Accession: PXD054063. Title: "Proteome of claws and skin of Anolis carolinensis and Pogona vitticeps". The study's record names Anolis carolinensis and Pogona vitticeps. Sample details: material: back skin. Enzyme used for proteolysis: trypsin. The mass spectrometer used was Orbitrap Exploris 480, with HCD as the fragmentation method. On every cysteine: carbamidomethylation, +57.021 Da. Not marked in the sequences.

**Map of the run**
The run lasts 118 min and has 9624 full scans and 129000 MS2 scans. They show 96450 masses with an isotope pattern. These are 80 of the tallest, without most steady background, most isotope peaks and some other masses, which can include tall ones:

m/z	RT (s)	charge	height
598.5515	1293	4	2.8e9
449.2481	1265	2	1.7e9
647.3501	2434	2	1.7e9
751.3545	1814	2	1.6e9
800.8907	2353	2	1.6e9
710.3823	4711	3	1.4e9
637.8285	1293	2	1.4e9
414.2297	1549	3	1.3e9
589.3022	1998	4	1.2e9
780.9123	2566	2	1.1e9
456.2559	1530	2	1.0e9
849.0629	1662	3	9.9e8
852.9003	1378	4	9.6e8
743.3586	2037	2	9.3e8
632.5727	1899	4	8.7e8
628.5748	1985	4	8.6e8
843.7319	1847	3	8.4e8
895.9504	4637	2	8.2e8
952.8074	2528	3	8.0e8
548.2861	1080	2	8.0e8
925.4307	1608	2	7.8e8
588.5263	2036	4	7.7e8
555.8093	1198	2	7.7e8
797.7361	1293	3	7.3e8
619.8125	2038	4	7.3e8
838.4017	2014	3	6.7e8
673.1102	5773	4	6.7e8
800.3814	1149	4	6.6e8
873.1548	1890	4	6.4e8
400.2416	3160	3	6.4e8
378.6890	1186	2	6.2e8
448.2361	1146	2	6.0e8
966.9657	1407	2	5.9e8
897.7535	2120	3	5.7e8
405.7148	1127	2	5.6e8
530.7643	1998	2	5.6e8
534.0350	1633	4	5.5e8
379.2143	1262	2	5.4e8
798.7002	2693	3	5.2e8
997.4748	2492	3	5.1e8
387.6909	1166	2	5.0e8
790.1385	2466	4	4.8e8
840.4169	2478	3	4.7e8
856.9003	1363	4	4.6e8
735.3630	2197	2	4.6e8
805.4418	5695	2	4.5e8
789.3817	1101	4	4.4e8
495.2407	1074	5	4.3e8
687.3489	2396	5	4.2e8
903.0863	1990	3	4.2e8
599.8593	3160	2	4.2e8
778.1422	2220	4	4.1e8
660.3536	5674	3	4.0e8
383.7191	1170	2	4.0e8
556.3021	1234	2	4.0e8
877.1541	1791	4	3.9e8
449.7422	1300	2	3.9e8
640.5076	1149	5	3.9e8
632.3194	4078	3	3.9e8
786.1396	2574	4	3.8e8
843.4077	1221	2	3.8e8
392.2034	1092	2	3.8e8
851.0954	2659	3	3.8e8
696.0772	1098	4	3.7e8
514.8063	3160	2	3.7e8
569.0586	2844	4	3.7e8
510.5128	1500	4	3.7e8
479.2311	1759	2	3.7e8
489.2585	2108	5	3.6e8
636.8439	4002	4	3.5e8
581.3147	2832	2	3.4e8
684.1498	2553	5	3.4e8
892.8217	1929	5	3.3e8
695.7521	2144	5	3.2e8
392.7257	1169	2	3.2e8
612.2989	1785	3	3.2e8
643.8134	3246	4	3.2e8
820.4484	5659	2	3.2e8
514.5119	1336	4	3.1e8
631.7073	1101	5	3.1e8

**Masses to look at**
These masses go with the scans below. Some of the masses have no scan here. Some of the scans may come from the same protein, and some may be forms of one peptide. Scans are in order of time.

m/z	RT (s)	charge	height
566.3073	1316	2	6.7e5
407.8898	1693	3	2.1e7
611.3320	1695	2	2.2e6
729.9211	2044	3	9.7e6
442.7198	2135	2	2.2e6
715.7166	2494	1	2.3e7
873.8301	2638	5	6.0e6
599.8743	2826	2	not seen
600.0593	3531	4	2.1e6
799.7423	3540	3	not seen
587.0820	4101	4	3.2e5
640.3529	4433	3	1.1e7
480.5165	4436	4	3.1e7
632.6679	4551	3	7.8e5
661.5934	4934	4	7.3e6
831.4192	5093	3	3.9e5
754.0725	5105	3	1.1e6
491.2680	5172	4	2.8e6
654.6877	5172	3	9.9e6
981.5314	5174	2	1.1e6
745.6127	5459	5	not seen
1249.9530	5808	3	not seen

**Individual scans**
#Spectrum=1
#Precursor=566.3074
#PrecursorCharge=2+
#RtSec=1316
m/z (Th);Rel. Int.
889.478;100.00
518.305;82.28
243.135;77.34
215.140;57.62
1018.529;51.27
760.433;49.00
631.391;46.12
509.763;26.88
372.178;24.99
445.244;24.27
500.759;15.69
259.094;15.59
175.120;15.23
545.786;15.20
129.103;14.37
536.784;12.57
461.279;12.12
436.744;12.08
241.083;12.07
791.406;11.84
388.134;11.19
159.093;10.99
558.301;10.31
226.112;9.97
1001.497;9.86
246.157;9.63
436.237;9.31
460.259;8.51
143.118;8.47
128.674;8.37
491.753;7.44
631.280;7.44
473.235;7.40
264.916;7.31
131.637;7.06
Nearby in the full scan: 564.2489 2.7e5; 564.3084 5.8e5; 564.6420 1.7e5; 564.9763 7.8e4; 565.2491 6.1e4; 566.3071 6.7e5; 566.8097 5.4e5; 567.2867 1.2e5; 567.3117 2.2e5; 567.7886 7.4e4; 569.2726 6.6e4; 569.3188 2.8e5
Fragment ions: [(175.12, "y1 +R"), (246.16, "y2 +A"), (518.31, "y5 +GSK"), (631.39, "y6 +L"), (760.43, "y7 +E"), (889.48, "y8 +E"), (445.24, "y8++"), (1018.53, "y9 +E"), (509.76, "y9++"), (243.14, "b2 +IE"), (372.18, "b3 +E"), (436.24, "y8-H2O++"), (1001.50, "y9-NH3"), (500.76, "y9-H2O++"), (215.14, "a2"), (241.08, "internal EE-H2O"), (259.09, "internal EE"), (388.13, "internal EEE")]
Rank 1: IEEELGSKAR
Confidence: very high, 99%
Alternatives: none

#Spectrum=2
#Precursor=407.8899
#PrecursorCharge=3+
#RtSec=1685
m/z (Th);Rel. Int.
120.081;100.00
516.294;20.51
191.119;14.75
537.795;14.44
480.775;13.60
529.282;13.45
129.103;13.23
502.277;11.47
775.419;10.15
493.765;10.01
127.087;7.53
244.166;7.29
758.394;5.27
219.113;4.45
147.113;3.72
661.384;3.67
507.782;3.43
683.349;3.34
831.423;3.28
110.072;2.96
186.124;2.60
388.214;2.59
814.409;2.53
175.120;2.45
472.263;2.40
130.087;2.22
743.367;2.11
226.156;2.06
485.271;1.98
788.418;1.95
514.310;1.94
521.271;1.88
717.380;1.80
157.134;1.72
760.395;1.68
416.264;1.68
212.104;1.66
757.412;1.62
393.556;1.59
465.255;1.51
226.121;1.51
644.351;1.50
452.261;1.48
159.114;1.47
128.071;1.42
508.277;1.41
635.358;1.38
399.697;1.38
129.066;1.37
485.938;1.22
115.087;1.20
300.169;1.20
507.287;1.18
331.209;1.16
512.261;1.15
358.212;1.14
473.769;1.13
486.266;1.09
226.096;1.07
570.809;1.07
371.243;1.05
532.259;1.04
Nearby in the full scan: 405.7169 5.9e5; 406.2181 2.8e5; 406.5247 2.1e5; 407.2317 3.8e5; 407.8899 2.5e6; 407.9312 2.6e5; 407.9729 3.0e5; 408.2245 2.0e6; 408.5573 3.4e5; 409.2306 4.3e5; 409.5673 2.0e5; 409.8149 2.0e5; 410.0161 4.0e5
Fragment ions: [(147.11, "y1 +K"), (244.17, "y2 +P"), (358.21, "y3 +N"), (514.31, "y4 +R"), (661.38, "y5 +F"), (775.42, "y6 +N"), (388.21, "y6++"), (473.77, "y7++ +K[Carbamyl]"), (502.28, "y8++ +G"), (537.80, "y9++ +A"), (219.11, "b2 +FA"), (129.10, "y1-H2O"), (130.09, "y1-NH3"), (226.16, "y2-H2O"), (644.35, "y5-NH3"), (758.39, "y6-NH3"), (465.26, "y7-NH3++"), (493.77, "y8-NH3++"), (529.28, "y9-NH3++"), (191.12, "a2"), (129.07, "internal AG"), (212.10, "internal NP"), (300.17, "internal AGK[Carbamyl]"), (120.08, "imm(F)")]
Rank 1: FAGK[Carbamyl]NFRNPK
Confidence: high, 85%
Alternatives: anything else, very low, 15%

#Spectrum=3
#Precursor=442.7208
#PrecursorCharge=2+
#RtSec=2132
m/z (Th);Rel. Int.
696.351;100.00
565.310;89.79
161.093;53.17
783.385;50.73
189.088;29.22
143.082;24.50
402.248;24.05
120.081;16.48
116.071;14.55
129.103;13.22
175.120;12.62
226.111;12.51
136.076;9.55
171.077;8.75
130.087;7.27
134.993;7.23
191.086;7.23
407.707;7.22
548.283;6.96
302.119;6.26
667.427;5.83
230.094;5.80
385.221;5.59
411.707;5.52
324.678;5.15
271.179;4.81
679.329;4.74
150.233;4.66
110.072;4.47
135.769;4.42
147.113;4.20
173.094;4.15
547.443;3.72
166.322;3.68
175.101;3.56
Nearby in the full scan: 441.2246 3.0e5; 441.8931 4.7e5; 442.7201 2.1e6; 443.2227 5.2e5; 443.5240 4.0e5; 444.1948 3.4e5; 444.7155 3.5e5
Fragment ions: [(175.12, "y1 +R"), (402.25, "y3 +NL"), (565.31, "y4 +Y"), (696.35, "y5 +M"), (783.39, "y6 +S"), (189.09, "b2 +TS"), (271.18, "y2-NH3"), (385.22, "y3-NH3"), (548.28, "y4-NH3"), (679.33, "y5-NH3"), (171.08, "b2-H2O"), (302.12, "b3-H2O"), (161.09, "a2"), (136.08, "imm(Y)")]
Rank 1: TSMYNLR
Confidence: very high, 99%
Alternatives: none

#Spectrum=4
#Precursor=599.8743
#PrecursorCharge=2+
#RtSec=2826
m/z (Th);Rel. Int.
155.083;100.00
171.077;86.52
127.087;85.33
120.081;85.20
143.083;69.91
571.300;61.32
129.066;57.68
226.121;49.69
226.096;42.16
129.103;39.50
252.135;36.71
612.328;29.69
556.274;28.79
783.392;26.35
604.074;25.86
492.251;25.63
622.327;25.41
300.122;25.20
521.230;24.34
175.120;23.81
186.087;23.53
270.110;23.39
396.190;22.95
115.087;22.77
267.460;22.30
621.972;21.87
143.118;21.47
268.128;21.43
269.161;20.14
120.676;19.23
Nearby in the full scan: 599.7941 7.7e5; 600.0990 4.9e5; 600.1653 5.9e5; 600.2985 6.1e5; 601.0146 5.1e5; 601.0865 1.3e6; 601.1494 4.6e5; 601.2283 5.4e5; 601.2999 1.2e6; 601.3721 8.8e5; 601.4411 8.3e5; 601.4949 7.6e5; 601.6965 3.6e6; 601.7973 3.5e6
Fragment ions: none
Rank 1: unassigned

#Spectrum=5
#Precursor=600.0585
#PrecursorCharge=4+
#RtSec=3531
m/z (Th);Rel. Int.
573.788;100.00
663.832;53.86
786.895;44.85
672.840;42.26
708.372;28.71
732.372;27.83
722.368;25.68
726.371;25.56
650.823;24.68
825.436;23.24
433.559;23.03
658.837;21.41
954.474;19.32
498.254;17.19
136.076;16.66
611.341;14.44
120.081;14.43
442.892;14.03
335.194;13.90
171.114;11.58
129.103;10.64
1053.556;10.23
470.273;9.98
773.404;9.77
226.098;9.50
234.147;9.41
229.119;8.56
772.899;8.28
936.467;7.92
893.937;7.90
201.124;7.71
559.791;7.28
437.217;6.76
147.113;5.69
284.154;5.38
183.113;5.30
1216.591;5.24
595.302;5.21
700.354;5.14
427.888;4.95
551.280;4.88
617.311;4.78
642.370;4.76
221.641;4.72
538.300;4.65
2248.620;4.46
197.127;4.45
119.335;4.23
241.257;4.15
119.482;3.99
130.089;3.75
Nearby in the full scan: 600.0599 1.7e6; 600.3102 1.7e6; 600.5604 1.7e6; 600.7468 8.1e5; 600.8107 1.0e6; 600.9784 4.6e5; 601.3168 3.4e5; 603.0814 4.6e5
Fragment ions: [(147.11, "y1 +K"), (234.15, "y2 +S"), (335.19, "y3 +T"), (498.25, "y4 +Y"), (611.34, "y5 +L"), (726.37, "y6 +D"), (825.44, "y7 +V"), (954.47, "y8 +E"), (1053.56, "y9 +V"), (470.27, "b4"), (732.37, "b6 +FD"), (573.79, "b10++"), (672.84, "b12++ +PT"), (722.37, "b13++ +V"), (786.90, "b14++ +E"), (893.94, "b16++ +VD"), (129.10, "y1-H2O"), (936.47, "y8-H2O"), (617.31, "y11-H2O++"), (663.83, "b12-H2O++"), (183.11, "internal TV-H2O"), (201.12, "internal TV"), (229.12, "internal VE"), (120.08, "imm(F)"), (136.08, "imm(Y)")]
Rank 1: AREIFDSRGNPTVEVDLYTSK
Confidence: very high, 99%
Alternatives: none

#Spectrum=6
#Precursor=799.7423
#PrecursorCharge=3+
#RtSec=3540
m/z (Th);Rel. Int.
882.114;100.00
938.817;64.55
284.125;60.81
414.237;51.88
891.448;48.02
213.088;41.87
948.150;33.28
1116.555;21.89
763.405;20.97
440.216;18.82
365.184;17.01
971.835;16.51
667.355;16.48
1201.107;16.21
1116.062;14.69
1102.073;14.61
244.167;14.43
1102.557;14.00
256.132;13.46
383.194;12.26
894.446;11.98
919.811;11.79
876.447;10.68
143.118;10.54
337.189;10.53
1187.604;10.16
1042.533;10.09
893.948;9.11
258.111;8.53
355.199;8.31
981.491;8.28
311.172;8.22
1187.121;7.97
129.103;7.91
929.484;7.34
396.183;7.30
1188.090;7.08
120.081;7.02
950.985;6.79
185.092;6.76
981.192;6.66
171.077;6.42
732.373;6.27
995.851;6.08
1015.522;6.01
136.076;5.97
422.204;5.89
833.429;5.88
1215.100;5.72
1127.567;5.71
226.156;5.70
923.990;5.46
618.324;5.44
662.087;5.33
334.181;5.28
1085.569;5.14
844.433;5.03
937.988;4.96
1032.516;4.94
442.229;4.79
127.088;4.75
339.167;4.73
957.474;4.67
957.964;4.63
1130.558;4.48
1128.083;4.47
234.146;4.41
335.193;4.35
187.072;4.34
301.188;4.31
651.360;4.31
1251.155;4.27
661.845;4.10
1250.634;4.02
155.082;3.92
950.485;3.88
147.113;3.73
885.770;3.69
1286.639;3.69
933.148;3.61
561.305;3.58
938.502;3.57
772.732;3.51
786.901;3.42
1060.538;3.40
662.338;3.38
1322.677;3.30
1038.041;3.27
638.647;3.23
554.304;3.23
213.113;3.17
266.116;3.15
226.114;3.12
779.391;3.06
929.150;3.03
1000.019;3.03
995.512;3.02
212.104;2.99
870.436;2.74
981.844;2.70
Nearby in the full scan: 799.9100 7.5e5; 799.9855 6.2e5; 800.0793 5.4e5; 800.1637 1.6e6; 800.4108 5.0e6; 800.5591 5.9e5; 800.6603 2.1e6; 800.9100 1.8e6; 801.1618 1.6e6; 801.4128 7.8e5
The same neutral mass as scan 5, in a different charge state and at about the same time. Shared peaks include that scan's b6, b14++, b16++, y1, y2 and y3.
Fragment ions: [(147.11, "y1 +K"), (234.15, "y2 +S"), (335.19, "y3 +T"), (833.43, "y15++"), (732.37, "b6"), (1032.52, "b9 +SRG"), (786.90, "b14++"), (893.95, "b16++ +VD"), (950.49, "b17++ +L"), (129.10, "y1-H2O"), (120.08, "imm(F)"), (136.08, "imm(Y)"), (894.45, "b16++ 13C"), (950.99, "b17++ 13C")]
Rank 1: AREIFDSRGNPTVEVDLYTSK
Confidence: high, 90%
Alternatives: none

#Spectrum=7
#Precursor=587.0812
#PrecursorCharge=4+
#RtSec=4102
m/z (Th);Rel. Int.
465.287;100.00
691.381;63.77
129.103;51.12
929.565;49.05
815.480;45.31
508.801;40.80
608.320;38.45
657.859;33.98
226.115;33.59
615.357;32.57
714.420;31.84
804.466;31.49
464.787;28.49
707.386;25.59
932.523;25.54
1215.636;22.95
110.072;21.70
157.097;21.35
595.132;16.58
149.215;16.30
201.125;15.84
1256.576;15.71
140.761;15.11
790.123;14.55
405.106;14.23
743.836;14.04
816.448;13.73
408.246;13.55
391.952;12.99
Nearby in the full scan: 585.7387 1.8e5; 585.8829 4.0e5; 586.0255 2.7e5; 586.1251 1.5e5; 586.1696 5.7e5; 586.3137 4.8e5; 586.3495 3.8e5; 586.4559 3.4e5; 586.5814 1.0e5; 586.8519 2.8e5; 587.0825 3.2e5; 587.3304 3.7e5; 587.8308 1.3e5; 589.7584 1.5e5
Fragment ions: [(615.36, "y5"), (714.42, "y6 +V"), (815.48, "y7 +T"), (408.25, "y7++"), (464.79, "y8++ +L"), (1215.64, "y11 +GDD"), (608.32, "y11++"), (657.86, "y12++ +V"), (707.39, "y13++ +V"), (691.38, "b7"), (804.47, "b8 +I"), (932.52, "b9 +Q"), (816.45, "b16++"), (129.10, "internal VG-CO"), (157.10, "internal VG"), (201.13, "internal TV")]
Rank 1: KFTASVGIQVVGDDLTVTNPKR
Confidence: high, 90%
Alternatives: none

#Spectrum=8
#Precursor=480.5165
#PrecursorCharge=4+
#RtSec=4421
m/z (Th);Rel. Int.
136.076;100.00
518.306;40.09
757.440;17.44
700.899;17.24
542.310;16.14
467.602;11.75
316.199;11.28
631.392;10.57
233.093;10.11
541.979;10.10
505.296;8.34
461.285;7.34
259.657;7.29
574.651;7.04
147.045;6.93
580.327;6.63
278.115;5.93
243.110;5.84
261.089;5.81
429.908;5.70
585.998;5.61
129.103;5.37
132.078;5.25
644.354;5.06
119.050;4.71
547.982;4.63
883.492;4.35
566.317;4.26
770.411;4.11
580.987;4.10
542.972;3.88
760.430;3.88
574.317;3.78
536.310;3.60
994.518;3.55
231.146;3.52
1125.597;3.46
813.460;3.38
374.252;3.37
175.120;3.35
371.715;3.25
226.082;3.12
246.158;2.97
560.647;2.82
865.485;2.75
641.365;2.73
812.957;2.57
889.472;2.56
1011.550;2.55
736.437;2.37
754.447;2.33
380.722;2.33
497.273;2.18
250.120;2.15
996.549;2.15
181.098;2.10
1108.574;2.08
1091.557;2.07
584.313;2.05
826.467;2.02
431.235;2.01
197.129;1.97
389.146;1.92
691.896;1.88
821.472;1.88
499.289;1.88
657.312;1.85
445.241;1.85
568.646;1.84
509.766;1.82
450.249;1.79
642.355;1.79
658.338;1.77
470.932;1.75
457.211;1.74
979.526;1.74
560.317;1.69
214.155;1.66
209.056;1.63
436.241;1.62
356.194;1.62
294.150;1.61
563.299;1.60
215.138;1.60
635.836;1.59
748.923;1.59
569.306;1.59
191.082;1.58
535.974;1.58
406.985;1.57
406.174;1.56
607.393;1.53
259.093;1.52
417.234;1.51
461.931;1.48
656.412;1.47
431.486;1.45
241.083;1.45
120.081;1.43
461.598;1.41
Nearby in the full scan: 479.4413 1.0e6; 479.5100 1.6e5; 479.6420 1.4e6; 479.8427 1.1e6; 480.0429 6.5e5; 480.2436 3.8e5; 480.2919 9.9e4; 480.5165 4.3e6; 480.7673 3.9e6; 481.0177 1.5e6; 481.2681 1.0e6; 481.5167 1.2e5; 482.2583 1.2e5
Compared with scan 1, the neutral mass is about 787.44 Da heavier. Shared peaks include that scan's y1, y2, y5, y6, y7, y8, y8++ and y9++.
Fragment ions: [(175.12, "y1 +R"), (246.16, "y2 +A"), (374.25, "y3 +K"), (461.29, "y4 +S"), (231.15, "y4++"), (518.31, "y5 +G"), (259.66, "y5++"), (631.39, "y6 +L"), (316.20, "y6++"), (760.43, "y7 +E"), (380.72, "y7++"), (889.47, "y8 +E"), (445.24, "y8++"), (509.77, "y9++ +E"), (644.35, "y11++ +RI"), (429.91, "y11+++"), (700.90, "y12++ +L"), (467.60, "y12+++"), (757.44, "y13++ +L"), (505.30, "y13+++"), (821.47, "y14++ +Q"), (547.98, "y14+++"), (586.00, "y15+++ +N"), (278.12, "b2 +YN"), (406.17, "b3 +Q"), (371.72, "y7-H2O++"), (436.24, "y8-H2O++"), (691.90, "y12-H2O++"), (748.92, "y13-NH3++"), (812.96, "y14-NH3++"), (261.09, "b2-NH3"), (389.15, "b3-NH3"), (250.12, "a2"), (241.08, "internal EE-H2O"), (243.11, "internal NQ"), (259.09, "internal EE"), (356.19, "internal NQL"), (136.08, "imm(Y)"), (813.46, "y14-NH3++ 13C")]
Rank 1: YNQLLRIEEELGSKAR
Confidence: very high, 99%
Alternatives: none

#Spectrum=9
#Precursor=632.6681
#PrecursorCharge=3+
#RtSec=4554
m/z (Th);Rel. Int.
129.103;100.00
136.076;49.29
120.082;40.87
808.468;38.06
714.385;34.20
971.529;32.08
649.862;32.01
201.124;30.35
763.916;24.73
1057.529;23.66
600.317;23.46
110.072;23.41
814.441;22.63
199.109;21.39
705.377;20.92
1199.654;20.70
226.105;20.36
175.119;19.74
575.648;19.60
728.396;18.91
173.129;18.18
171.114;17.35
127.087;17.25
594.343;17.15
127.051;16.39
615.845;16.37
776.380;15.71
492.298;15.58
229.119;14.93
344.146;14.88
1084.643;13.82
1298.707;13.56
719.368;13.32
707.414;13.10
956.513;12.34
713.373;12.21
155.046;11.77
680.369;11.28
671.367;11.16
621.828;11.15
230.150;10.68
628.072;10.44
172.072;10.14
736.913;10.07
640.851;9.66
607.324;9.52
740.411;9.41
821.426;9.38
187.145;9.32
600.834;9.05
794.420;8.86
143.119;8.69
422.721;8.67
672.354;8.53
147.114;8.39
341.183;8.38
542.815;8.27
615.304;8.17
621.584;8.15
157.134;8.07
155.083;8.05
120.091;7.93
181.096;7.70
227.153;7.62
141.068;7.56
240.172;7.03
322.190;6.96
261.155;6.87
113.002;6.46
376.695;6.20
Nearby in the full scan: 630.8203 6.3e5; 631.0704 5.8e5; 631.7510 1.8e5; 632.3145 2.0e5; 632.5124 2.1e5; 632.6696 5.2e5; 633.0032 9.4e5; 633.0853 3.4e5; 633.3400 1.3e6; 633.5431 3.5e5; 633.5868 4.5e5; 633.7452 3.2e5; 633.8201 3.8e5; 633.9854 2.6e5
Fragment ions: [(175.12, "y1 +R"), (322.19, "y2 +F"), (492.30, "y4 +GL"), (707.41, "y6 +SK"), (808.47, "y7 +T"), (971.53, "y8 +Y"), (542.82, "y9++ +L"), (1199.65, "y10 +D"), (600.32, "y10++"), (1298.71, "y11 +V"), (649.86, "y11++"), (714.39, "y12++ +E"), (763.92, "y13++ +V"), (814.44, "y14++ +T"), (575.65, "y15+++ +P"), (172.07, "b2 +GN"), (640.85, "y11-H2O++"), (705.38, "y12-H2O++"), (155.05, "b2-NH3"), (344.15, "internal EVD"), (120.08, "imm(F)"), (136.08, "imm(Y)")]
Rank 1: GNPTVEVDLYTSKGLFR
Confidence: very high, 99%
Alternatives: none

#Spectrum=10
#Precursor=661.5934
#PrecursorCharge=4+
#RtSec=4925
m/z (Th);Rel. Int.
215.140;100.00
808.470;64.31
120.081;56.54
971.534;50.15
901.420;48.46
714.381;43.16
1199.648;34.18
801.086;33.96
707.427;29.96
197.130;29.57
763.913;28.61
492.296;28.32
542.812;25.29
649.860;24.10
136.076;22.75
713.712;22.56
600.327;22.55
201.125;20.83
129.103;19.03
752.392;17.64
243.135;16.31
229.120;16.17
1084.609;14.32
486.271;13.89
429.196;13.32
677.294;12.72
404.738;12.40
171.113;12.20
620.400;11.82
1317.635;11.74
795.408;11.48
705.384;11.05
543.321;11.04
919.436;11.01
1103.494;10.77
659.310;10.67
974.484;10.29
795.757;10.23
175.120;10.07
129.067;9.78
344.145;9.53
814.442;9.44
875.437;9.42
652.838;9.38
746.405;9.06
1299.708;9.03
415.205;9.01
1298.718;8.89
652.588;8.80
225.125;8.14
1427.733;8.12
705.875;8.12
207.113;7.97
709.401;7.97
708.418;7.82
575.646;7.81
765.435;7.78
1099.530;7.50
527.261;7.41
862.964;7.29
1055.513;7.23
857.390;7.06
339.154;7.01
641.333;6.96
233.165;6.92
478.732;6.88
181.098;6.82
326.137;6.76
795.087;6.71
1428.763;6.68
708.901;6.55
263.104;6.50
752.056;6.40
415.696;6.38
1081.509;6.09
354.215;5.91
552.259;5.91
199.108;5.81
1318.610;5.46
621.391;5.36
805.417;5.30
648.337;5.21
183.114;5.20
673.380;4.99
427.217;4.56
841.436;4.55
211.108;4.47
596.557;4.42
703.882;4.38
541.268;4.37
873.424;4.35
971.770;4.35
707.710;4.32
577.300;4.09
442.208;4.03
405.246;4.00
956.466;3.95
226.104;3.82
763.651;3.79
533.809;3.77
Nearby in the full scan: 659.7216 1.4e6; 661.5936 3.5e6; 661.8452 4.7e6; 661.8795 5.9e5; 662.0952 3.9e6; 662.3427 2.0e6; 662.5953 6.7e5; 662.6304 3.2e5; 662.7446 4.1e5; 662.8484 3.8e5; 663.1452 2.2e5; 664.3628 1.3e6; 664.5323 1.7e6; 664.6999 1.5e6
Relative to scan 9, the neutral mass is about 747.36 Da heavier. The peaks in common include scan 9's y10, y10++, y11, y11++, y12++, y13++, y14++ and y15+++. Shifted by that mass: scan 9's b2 to 919.44 (b8 here).
Fragment ions: [(175.12, "y1 +R"), (492.30, "y4 +GLF"), (707.43, "y6 +SK"), (354.22, "y6++"), (808.47, "y7 +T"), (404.74, "y7++"), (971.53, "y8 +Y"), (486.27, "y8++"), (1084.61, "y9 +L"), (542.81, "y9++"), (1199.65, "y10 +D"), (600.33, "y10++"), (1298.72, "y11 +V"), (649.86, "y11++"), (714.38, "y12++ +E"), (763.91, "y13++ +V"), (814.44, "y14++ +T"), (862.96, "y15++ +P"), (575.65, "y15+++"), (713.71, "y19+++"), (752.06, "y20+++ +D"), (801.09, "y21+++ +F"), (243.14, "b2 +EI"), (919.44, "b8"), (533.81, "y9-H2O++"), (705.38, "y12-H2O++"), (705.88, "y12-NH3++"), (225.13, "b2-H2O"), (901.42, "b8-H2O"), (1099.53, "b10-H2O"), (215.14, "a2"), (171.11, "internal GL"), (181.10, "internal PT-H2O"), (183.11, "internal TV-H2O"), (199.11, "internal PT"), (201.13, "internal TV"), (211.11, "internal VE-H2O"), (229.12, "internal VE"), (263.10, "internal FD"), (326.14, "internal EVD-H2O"), (344.15, "internal EVD"), (415.21, "internal SRGN"), (427.22, "internal PTVE"), (120.08, "imm(F)"), (136.08, "imm(Y)")]
Rank 1: EIFDSRGNPTVEVDLYTSKGLFR
Confidence: very high, 99%
Alternatives: none

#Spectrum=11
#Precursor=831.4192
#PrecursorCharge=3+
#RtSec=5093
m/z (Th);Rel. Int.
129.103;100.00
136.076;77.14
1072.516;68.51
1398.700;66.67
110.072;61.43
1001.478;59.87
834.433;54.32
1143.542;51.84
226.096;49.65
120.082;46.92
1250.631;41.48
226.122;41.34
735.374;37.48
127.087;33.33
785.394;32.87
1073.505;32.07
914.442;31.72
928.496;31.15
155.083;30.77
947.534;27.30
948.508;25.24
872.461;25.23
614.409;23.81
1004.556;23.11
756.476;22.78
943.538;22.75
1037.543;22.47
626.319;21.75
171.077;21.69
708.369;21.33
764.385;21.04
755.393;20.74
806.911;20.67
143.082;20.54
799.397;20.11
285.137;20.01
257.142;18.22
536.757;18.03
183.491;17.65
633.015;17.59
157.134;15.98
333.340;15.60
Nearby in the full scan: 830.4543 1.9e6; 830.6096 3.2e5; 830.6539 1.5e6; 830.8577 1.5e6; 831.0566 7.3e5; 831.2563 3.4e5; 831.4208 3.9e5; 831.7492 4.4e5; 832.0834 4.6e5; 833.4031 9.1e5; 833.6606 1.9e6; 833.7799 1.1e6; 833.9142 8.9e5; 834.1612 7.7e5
Fragment ions: [(785.39, "y6"), (914.44, "y7 +E"), (1001.48, "y8 +S"), (1072.52, "y9 +A"), (536.76, "y9++"), (1143.54, "y10 +A"), (735.37, "b7"), (834.43, "b8 +V"), (947.53, "b9 +I"), (1004.56, "b10 +G"), (1250.63, "b12 +MD"), (129.10, "y1-H2O"), (120.08, "imm(F)"), (136.08, "imm(Y)")]
Rank 1: AGYTDKVVIGMDVAASEFYRDGK
Confidence: high, 90%
Alternatives: none

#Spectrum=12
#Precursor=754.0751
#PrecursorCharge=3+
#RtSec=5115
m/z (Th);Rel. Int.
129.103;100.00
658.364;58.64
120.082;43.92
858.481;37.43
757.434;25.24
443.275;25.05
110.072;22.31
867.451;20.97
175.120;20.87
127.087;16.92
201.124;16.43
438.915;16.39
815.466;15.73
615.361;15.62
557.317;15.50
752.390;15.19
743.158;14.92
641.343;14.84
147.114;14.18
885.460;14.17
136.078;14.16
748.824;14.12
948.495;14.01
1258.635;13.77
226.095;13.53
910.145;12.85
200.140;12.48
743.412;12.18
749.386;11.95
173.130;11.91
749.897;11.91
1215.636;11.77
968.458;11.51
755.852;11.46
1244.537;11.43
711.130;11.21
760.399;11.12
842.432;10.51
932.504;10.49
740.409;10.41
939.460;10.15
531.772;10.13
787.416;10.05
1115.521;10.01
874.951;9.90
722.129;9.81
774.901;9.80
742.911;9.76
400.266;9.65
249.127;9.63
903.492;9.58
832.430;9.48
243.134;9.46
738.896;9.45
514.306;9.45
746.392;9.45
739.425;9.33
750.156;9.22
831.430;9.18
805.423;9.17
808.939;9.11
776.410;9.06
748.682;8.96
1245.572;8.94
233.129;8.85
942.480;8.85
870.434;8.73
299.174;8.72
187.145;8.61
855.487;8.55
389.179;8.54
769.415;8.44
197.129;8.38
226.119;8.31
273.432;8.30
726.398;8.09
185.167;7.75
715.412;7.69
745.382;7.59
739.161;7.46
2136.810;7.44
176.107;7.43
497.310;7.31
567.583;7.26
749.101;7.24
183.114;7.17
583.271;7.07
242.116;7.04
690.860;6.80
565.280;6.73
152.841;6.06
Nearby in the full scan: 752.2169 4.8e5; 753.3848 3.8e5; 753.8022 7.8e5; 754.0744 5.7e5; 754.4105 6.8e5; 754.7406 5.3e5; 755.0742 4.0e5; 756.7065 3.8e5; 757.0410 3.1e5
Fragment ions: [(175.12, "y1 +R"), (443.28, "y3 +PK[Carbamyl]"), (557.32, "y4 +N"), (658.36, "y5 +T"), (757.43, "y6 +V"), (858.48, "y7 +T"), (1258.64, "y11"), (249.13, "b2 +FT"), (903.49, "b9"), (641.34, "y5-NH3"), (739.43, "y6-H2O"), (740.41, "y6-NH3"), (389.18, "b4-H2O"), (299.17, "internal GIQ"), (120.08, "imm(F)")]
Rank 1: FTASVGIQVVGDDLTVTNPK[Carbamyl]R
Confidence: low, 40%
Alternatives: anything else, low, 60%

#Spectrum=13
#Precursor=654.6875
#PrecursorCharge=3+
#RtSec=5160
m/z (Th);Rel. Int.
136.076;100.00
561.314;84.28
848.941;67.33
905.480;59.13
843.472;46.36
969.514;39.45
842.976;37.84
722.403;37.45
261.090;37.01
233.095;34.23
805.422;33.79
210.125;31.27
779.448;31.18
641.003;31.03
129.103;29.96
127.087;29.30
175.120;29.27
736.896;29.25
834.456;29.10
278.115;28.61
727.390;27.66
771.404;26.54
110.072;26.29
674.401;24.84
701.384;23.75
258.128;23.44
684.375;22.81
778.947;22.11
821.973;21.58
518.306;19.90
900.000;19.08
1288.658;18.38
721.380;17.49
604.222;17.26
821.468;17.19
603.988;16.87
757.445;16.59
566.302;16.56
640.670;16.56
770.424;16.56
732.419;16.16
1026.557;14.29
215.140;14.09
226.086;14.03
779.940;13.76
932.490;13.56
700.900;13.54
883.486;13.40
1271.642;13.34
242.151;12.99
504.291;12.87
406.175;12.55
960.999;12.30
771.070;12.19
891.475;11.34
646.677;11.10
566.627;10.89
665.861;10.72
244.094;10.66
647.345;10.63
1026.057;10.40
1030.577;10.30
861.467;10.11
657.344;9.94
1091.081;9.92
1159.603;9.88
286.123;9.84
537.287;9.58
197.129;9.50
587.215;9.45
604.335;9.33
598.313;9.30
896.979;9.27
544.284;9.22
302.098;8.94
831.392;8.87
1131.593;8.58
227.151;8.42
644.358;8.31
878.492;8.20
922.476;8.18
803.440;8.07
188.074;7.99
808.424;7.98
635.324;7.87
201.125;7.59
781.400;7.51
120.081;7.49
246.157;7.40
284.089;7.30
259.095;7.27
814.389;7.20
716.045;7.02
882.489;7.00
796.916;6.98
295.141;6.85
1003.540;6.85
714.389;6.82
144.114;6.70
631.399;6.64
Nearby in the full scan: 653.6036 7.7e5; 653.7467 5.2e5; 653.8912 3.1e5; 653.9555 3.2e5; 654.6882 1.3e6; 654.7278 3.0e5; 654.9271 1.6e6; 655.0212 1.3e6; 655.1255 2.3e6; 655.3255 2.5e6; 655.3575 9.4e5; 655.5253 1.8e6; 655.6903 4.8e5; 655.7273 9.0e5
Compared with scan 8, this peptide measures about 43.00 Da heavier. Shared peaks include that scan's b2, b3, y1 and y2. Moved by the same mass: that scan's y4 to 504.29, y5 to 561.31, y6 to 674.40, y7 to 803.44, y8 to 932.49.
Fragment ions: [(175.12, "y1 +R"), (246.16, "y2 +A"), (504.29, "y4 +SK[Carbamyl]"), (561.31, "y5 +G"), (674.40, "y6 +L"), (803.44, "y7 +E"), (932.49, "y8 +E"), (665.86, "y11++ +RIE"), (722.40, "y12++ +L"), (778.95, "y13++ +L"), (842.98, "y14++ +Q"), (900.00, "y15++ +N"), (278.12, "b2 +YN"), (406.18, "b3 +Q"), (1030.58, "b8"), (1159.60, "b9 +E"), (1288.66, "b10 +E"), (701.38, "b11++ +L"), (544.28, "y5-NH3"), (657.34, "y11-NH3++"), (834.46, "y14-NH3++"), (891.48, "y15-NH3++"), (261.09, "b2-NH3"), (770.42, "b6-H2O"), (1271.64, "b10-NH3"), (721.38, "b12-NH3++"), (136.08, "imm(Y)"), (779.45, "y13++ 13C"), (843.47, "y14++ 13C")]
Rank 1: YNQLLRIEEELGSK[Carbamyl]AR
Confidence: high, 90%
Alternatives: none

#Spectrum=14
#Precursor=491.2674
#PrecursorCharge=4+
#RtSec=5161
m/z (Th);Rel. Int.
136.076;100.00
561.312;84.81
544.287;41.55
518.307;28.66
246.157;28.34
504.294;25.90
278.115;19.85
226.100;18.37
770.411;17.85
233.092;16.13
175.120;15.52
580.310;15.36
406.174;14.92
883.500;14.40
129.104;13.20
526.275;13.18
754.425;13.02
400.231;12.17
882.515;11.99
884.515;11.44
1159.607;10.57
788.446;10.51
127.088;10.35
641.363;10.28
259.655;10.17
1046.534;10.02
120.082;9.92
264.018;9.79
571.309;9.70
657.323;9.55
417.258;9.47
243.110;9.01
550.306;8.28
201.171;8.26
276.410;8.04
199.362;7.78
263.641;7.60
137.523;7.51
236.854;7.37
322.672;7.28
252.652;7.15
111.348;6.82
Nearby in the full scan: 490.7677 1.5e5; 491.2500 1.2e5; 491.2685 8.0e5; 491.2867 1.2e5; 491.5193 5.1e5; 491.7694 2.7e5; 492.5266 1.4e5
Same neutral mass as scan 13, at another charge and at about the same time. Shared peaks include scan 13's b2, b3, b9, y1, y2, y4 and y5.
Fragment ions: [(175.12, "y1 +R"), (246.16, "y2 +A"), (417.26, "y3 +K[Carbamyl]"), (504.29, "y4 +S"), (252.65, "y4++"), (561.31, "y5 +G"), (278.12, "b2 +YN"), (406.17, "b3 +Q"), (788.45, "b6 +LLR"), (1159.61, "b9 +IEE"), (580.31, "b9++"), (400.23, "y3-NH3"), (544.29, "y5-NH3"), (571.31, "b9-H2O++"), (243.11, "internal NQ"), (136.08, "imm(Y)")]
Rank 1: YNQLLRIEEELGSK[Carbamyl]AR
Confidence: high, 90%
Alternatives: none

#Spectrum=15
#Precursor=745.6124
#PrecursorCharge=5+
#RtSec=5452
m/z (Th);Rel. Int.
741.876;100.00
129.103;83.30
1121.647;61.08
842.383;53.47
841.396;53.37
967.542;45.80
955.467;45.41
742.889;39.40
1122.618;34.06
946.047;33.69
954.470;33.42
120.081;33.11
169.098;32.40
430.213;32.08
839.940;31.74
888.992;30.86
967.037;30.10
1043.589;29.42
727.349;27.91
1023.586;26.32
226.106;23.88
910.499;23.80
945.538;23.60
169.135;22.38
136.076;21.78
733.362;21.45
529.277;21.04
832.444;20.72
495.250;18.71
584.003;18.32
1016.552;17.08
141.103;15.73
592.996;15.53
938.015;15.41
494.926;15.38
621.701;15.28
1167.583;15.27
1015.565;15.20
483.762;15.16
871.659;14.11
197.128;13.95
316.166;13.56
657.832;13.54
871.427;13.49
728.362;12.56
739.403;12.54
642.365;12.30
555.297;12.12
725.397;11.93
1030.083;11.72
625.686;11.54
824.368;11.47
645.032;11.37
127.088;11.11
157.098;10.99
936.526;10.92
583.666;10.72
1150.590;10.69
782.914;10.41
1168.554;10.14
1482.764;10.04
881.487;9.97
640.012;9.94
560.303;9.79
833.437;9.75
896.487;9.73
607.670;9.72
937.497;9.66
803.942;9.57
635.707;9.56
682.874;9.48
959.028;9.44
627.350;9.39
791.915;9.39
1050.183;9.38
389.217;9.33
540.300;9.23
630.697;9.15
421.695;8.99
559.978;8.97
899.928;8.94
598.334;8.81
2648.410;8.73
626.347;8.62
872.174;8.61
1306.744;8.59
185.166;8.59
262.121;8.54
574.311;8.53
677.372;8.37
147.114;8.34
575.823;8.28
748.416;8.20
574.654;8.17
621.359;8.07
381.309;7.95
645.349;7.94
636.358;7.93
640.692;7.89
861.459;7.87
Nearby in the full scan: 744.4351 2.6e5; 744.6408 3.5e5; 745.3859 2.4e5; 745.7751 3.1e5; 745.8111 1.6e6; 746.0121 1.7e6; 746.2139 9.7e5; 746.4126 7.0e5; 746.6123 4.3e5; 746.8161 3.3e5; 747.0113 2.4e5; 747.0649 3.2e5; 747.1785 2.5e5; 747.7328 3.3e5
Fragment ions: [(147.11, "y1 +K"), (389.22, "y4 +AGN"), (727.35, "y8"), (841.40, "y9 +N"), (954.47, "y10 +I"), (1167.58, "y12 +NV"), (657.83, "y13++ +F"), (1482.76, "y15 +PA"), (741.88, "y15++"), (494.93, "y15+++"), (839.94, "y17++ +PV"), (560.30, "y17+++"), (896.49, "y18++ +L"), (157.10, "b2 +GV"), (936.53, "b8"), (1122.62, "b10 +AD"), (1306.74, "b12 +LA"), (739.40, "b14++ +GN"), (574.31, "b16+++ +KD"), (910.50, "b17++ +V"), (967.04, "b18++ +I"), (645.03, "b18+++"), (1023.59, "b19++ +L"), (1121.65, "b21++ +PV"), (824.37, "y9-NH3"), (733.36, "y15-NH3++"), (782.91, "y16-NH3++"), (645.35, "b12-NH3++"), (129.10, "a2"), (141.10, "internal PA-CO"), (169.10, "internal PA"), (169.14, "internal VP-CO"), (197.13, "internal VP"), (262.12, "internal FN"), (316.17, "internal PAF"), (430.21, "internal PAFN"), (529.28, "internal PAFNV"), (642.37, "internal PAFNVI"), (120.08, "imm(F)"), (136.08, "imm(Y)"), (967.54, "b18++ 13C")]
Rank 1: GVPLYRHIADLAGNKDVILPVPAFNVINGGSHAGNK
Confidence: high, 90%
Alternatives: none

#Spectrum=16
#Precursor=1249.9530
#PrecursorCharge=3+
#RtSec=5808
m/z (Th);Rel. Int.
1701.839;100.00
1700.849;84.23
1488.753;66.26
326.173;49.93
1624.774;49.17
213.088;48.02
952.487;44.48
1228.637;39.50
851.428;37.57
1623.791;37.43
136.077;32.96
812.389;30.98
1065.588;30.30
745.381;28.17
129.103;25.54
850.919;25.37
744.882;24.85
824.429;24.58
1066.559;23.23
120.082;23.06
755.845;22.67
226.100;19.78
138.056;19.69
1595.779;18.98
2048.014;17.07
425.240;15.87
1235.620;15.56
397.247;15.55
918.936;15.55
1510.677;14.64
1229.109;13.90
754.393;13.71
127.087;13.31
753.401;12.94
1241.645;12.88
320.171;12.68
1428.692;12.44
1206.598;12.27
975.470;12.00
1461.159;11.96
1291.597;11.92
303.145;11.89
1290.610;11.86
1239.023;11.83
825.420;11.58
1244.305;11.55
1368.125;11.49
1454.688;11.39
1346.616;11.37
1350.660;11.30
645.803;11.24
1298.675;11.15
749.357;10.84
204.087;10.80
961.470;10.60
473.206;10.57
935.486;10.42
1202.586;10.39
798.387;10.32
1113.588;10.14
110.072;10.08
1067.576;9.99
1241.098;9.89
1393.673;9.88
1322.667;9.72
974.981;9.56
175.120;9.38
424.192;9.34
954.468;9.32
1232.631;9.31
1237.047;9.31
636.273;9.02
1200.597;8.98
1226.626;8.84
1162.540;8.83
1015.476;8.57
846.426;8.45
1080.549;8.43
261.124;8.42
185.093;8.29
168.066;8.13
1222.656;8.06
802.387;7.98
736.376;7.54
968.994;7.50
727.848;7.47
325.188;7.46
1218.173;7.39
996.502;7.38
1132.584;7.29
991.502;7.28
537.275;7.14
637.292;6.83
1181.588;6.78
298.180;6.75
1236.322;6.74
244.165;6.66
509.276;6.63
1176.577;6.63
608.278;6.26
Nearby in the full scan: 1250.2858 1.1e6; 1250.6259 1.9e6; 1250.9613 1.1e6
Fragment ions: [(175.12, "y1 +R"), (753.40, "y6"), (824.43, "y7 +A"), (952.49, "y8 +Q"), (1065.59, "y9 +I"), (1228.64, "y10 +Y"), (1488.75, "y12 +PY"), (744.88, "y12++"), (802.39, "y13++ +D"), (1700.85, "y14 +P"), (850.92, "y14++"), (320.17, "b2 +YR"), (1015.48, "b9"), (1162.54, "b10 +F"), (1290.61, "b11 +Q"), (645.80, "b11++"), (1510.68, "b13 +YG"), (755.85, "b13++"), (1623.79, "b14 +L"), (812.39, "b14++"), (974.98, "b17++ +PDL"), (2048.01, "b18 +V"), (736.38, "y6-NH3"), (303.15, "b2-NH3"), (637.29, "b11-NH3++"), (1595.78, "a14"), (326.17, "internal LPD"), (424.19, "internal PYY"), (425.24, "internal PDLV"), (473.21, "internal PDPY"), (537.28, "internal PYYI"), (636.27, "internal PDPYY"), (749.36, "internal PDPYYI"), (120.08, "imm(F)"), (136.08, "imm(Y)"), (745.38, "y12++ 13C"), (851.43, "y14++ 13C"), (1701.84, "y14 13C")]
Rank 1: YRPGYGTGYFQYGLPDLVPDPYYIQASTYVQR
Confidence: very high, 99%
Alternatives: none

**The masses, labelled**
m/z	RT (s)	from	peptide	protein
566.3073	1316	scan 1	IEEELGSKAR	a variant or close relative of ENO3
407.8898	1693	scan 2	FAGK[Carbamyl]NFRNPK	a variant or close relative of ENO3
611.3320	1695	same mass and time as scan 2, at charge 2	FAGK[Carbamyl]NFRNPK	a variant or close relative of ENO3
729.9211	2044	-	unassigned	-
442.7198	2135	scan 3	TSMYNLR	LOX
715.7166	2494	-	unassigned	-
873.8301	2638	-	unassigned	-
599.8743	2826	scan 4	unassigned	-
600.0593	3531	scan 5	AREIFDSRGNPTVEVDLYTSK	a variant or close relative of ENO3
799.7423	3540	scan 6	AREIFDSRGNPTVEVDLYTSK	a variant or close relative of ENO3
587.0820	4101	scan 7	KFTASVGIQVVGDDLTVTNPKR	a variant or close relative of ENO3
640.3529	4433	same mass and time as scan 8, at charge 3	YNQLLRIEEELGSKAR	a variant or close relative of ENO3
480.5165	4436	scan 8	YNQLLRIEEELGSKAR	a variant or close relative of ENO3
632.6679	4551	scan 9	GNPTVEVDLYTSKGLFR	a variant or close relative of ENO3
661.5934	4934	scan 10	EIFDSRGNPTVEVDLYTSKGLFR	a variant or close relative of ENO3
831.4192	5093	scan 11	AGYTDKVVIGMDVAASEFYRDGK	a variant or close relative of ENO3
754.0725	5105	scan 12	FTASVGIQVVGDDLTVTNPK[Carbamyl]R (only a guess)	a variant or close relative of ENO3, if the peptide is right
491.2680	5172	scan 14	YNQLLRIEEELGSK[Carbamyl]AR	a variant or close relative of ENO3
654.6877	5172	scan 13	YNQLLRIEEELGSK[Carbamyl]AR	a variant or close relative of ENO3
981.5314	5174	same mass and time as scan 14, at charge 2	YNQLLRIEEELGSK[Carbamyl]AR	a variant or close relative of ENO3
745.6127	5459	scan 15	GVPLYRHIADLAGNKDVILPVPAFNVINGGSHAGNK	a variant or close relative of ENO3
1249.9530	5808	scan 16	YRPGYGTGYFQYGLPDLVPDPYYIQASTYVQR	LOX

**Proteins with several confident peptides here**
- Scans 1, 2, 5, 6, 7, 8, 9, 10, 11, 13, 14 and 15: 9 peptides of Beta-enolase (ENO3, A0ABM5EJR9) or of its close relatives. Scan 12 may belong here too.
- Scans 3 and 16: 2 peptides of Lysyl oxidase homolog (LOX, A0A6J0UEZ8). These scans cover residues 225-263 of its 443 residues.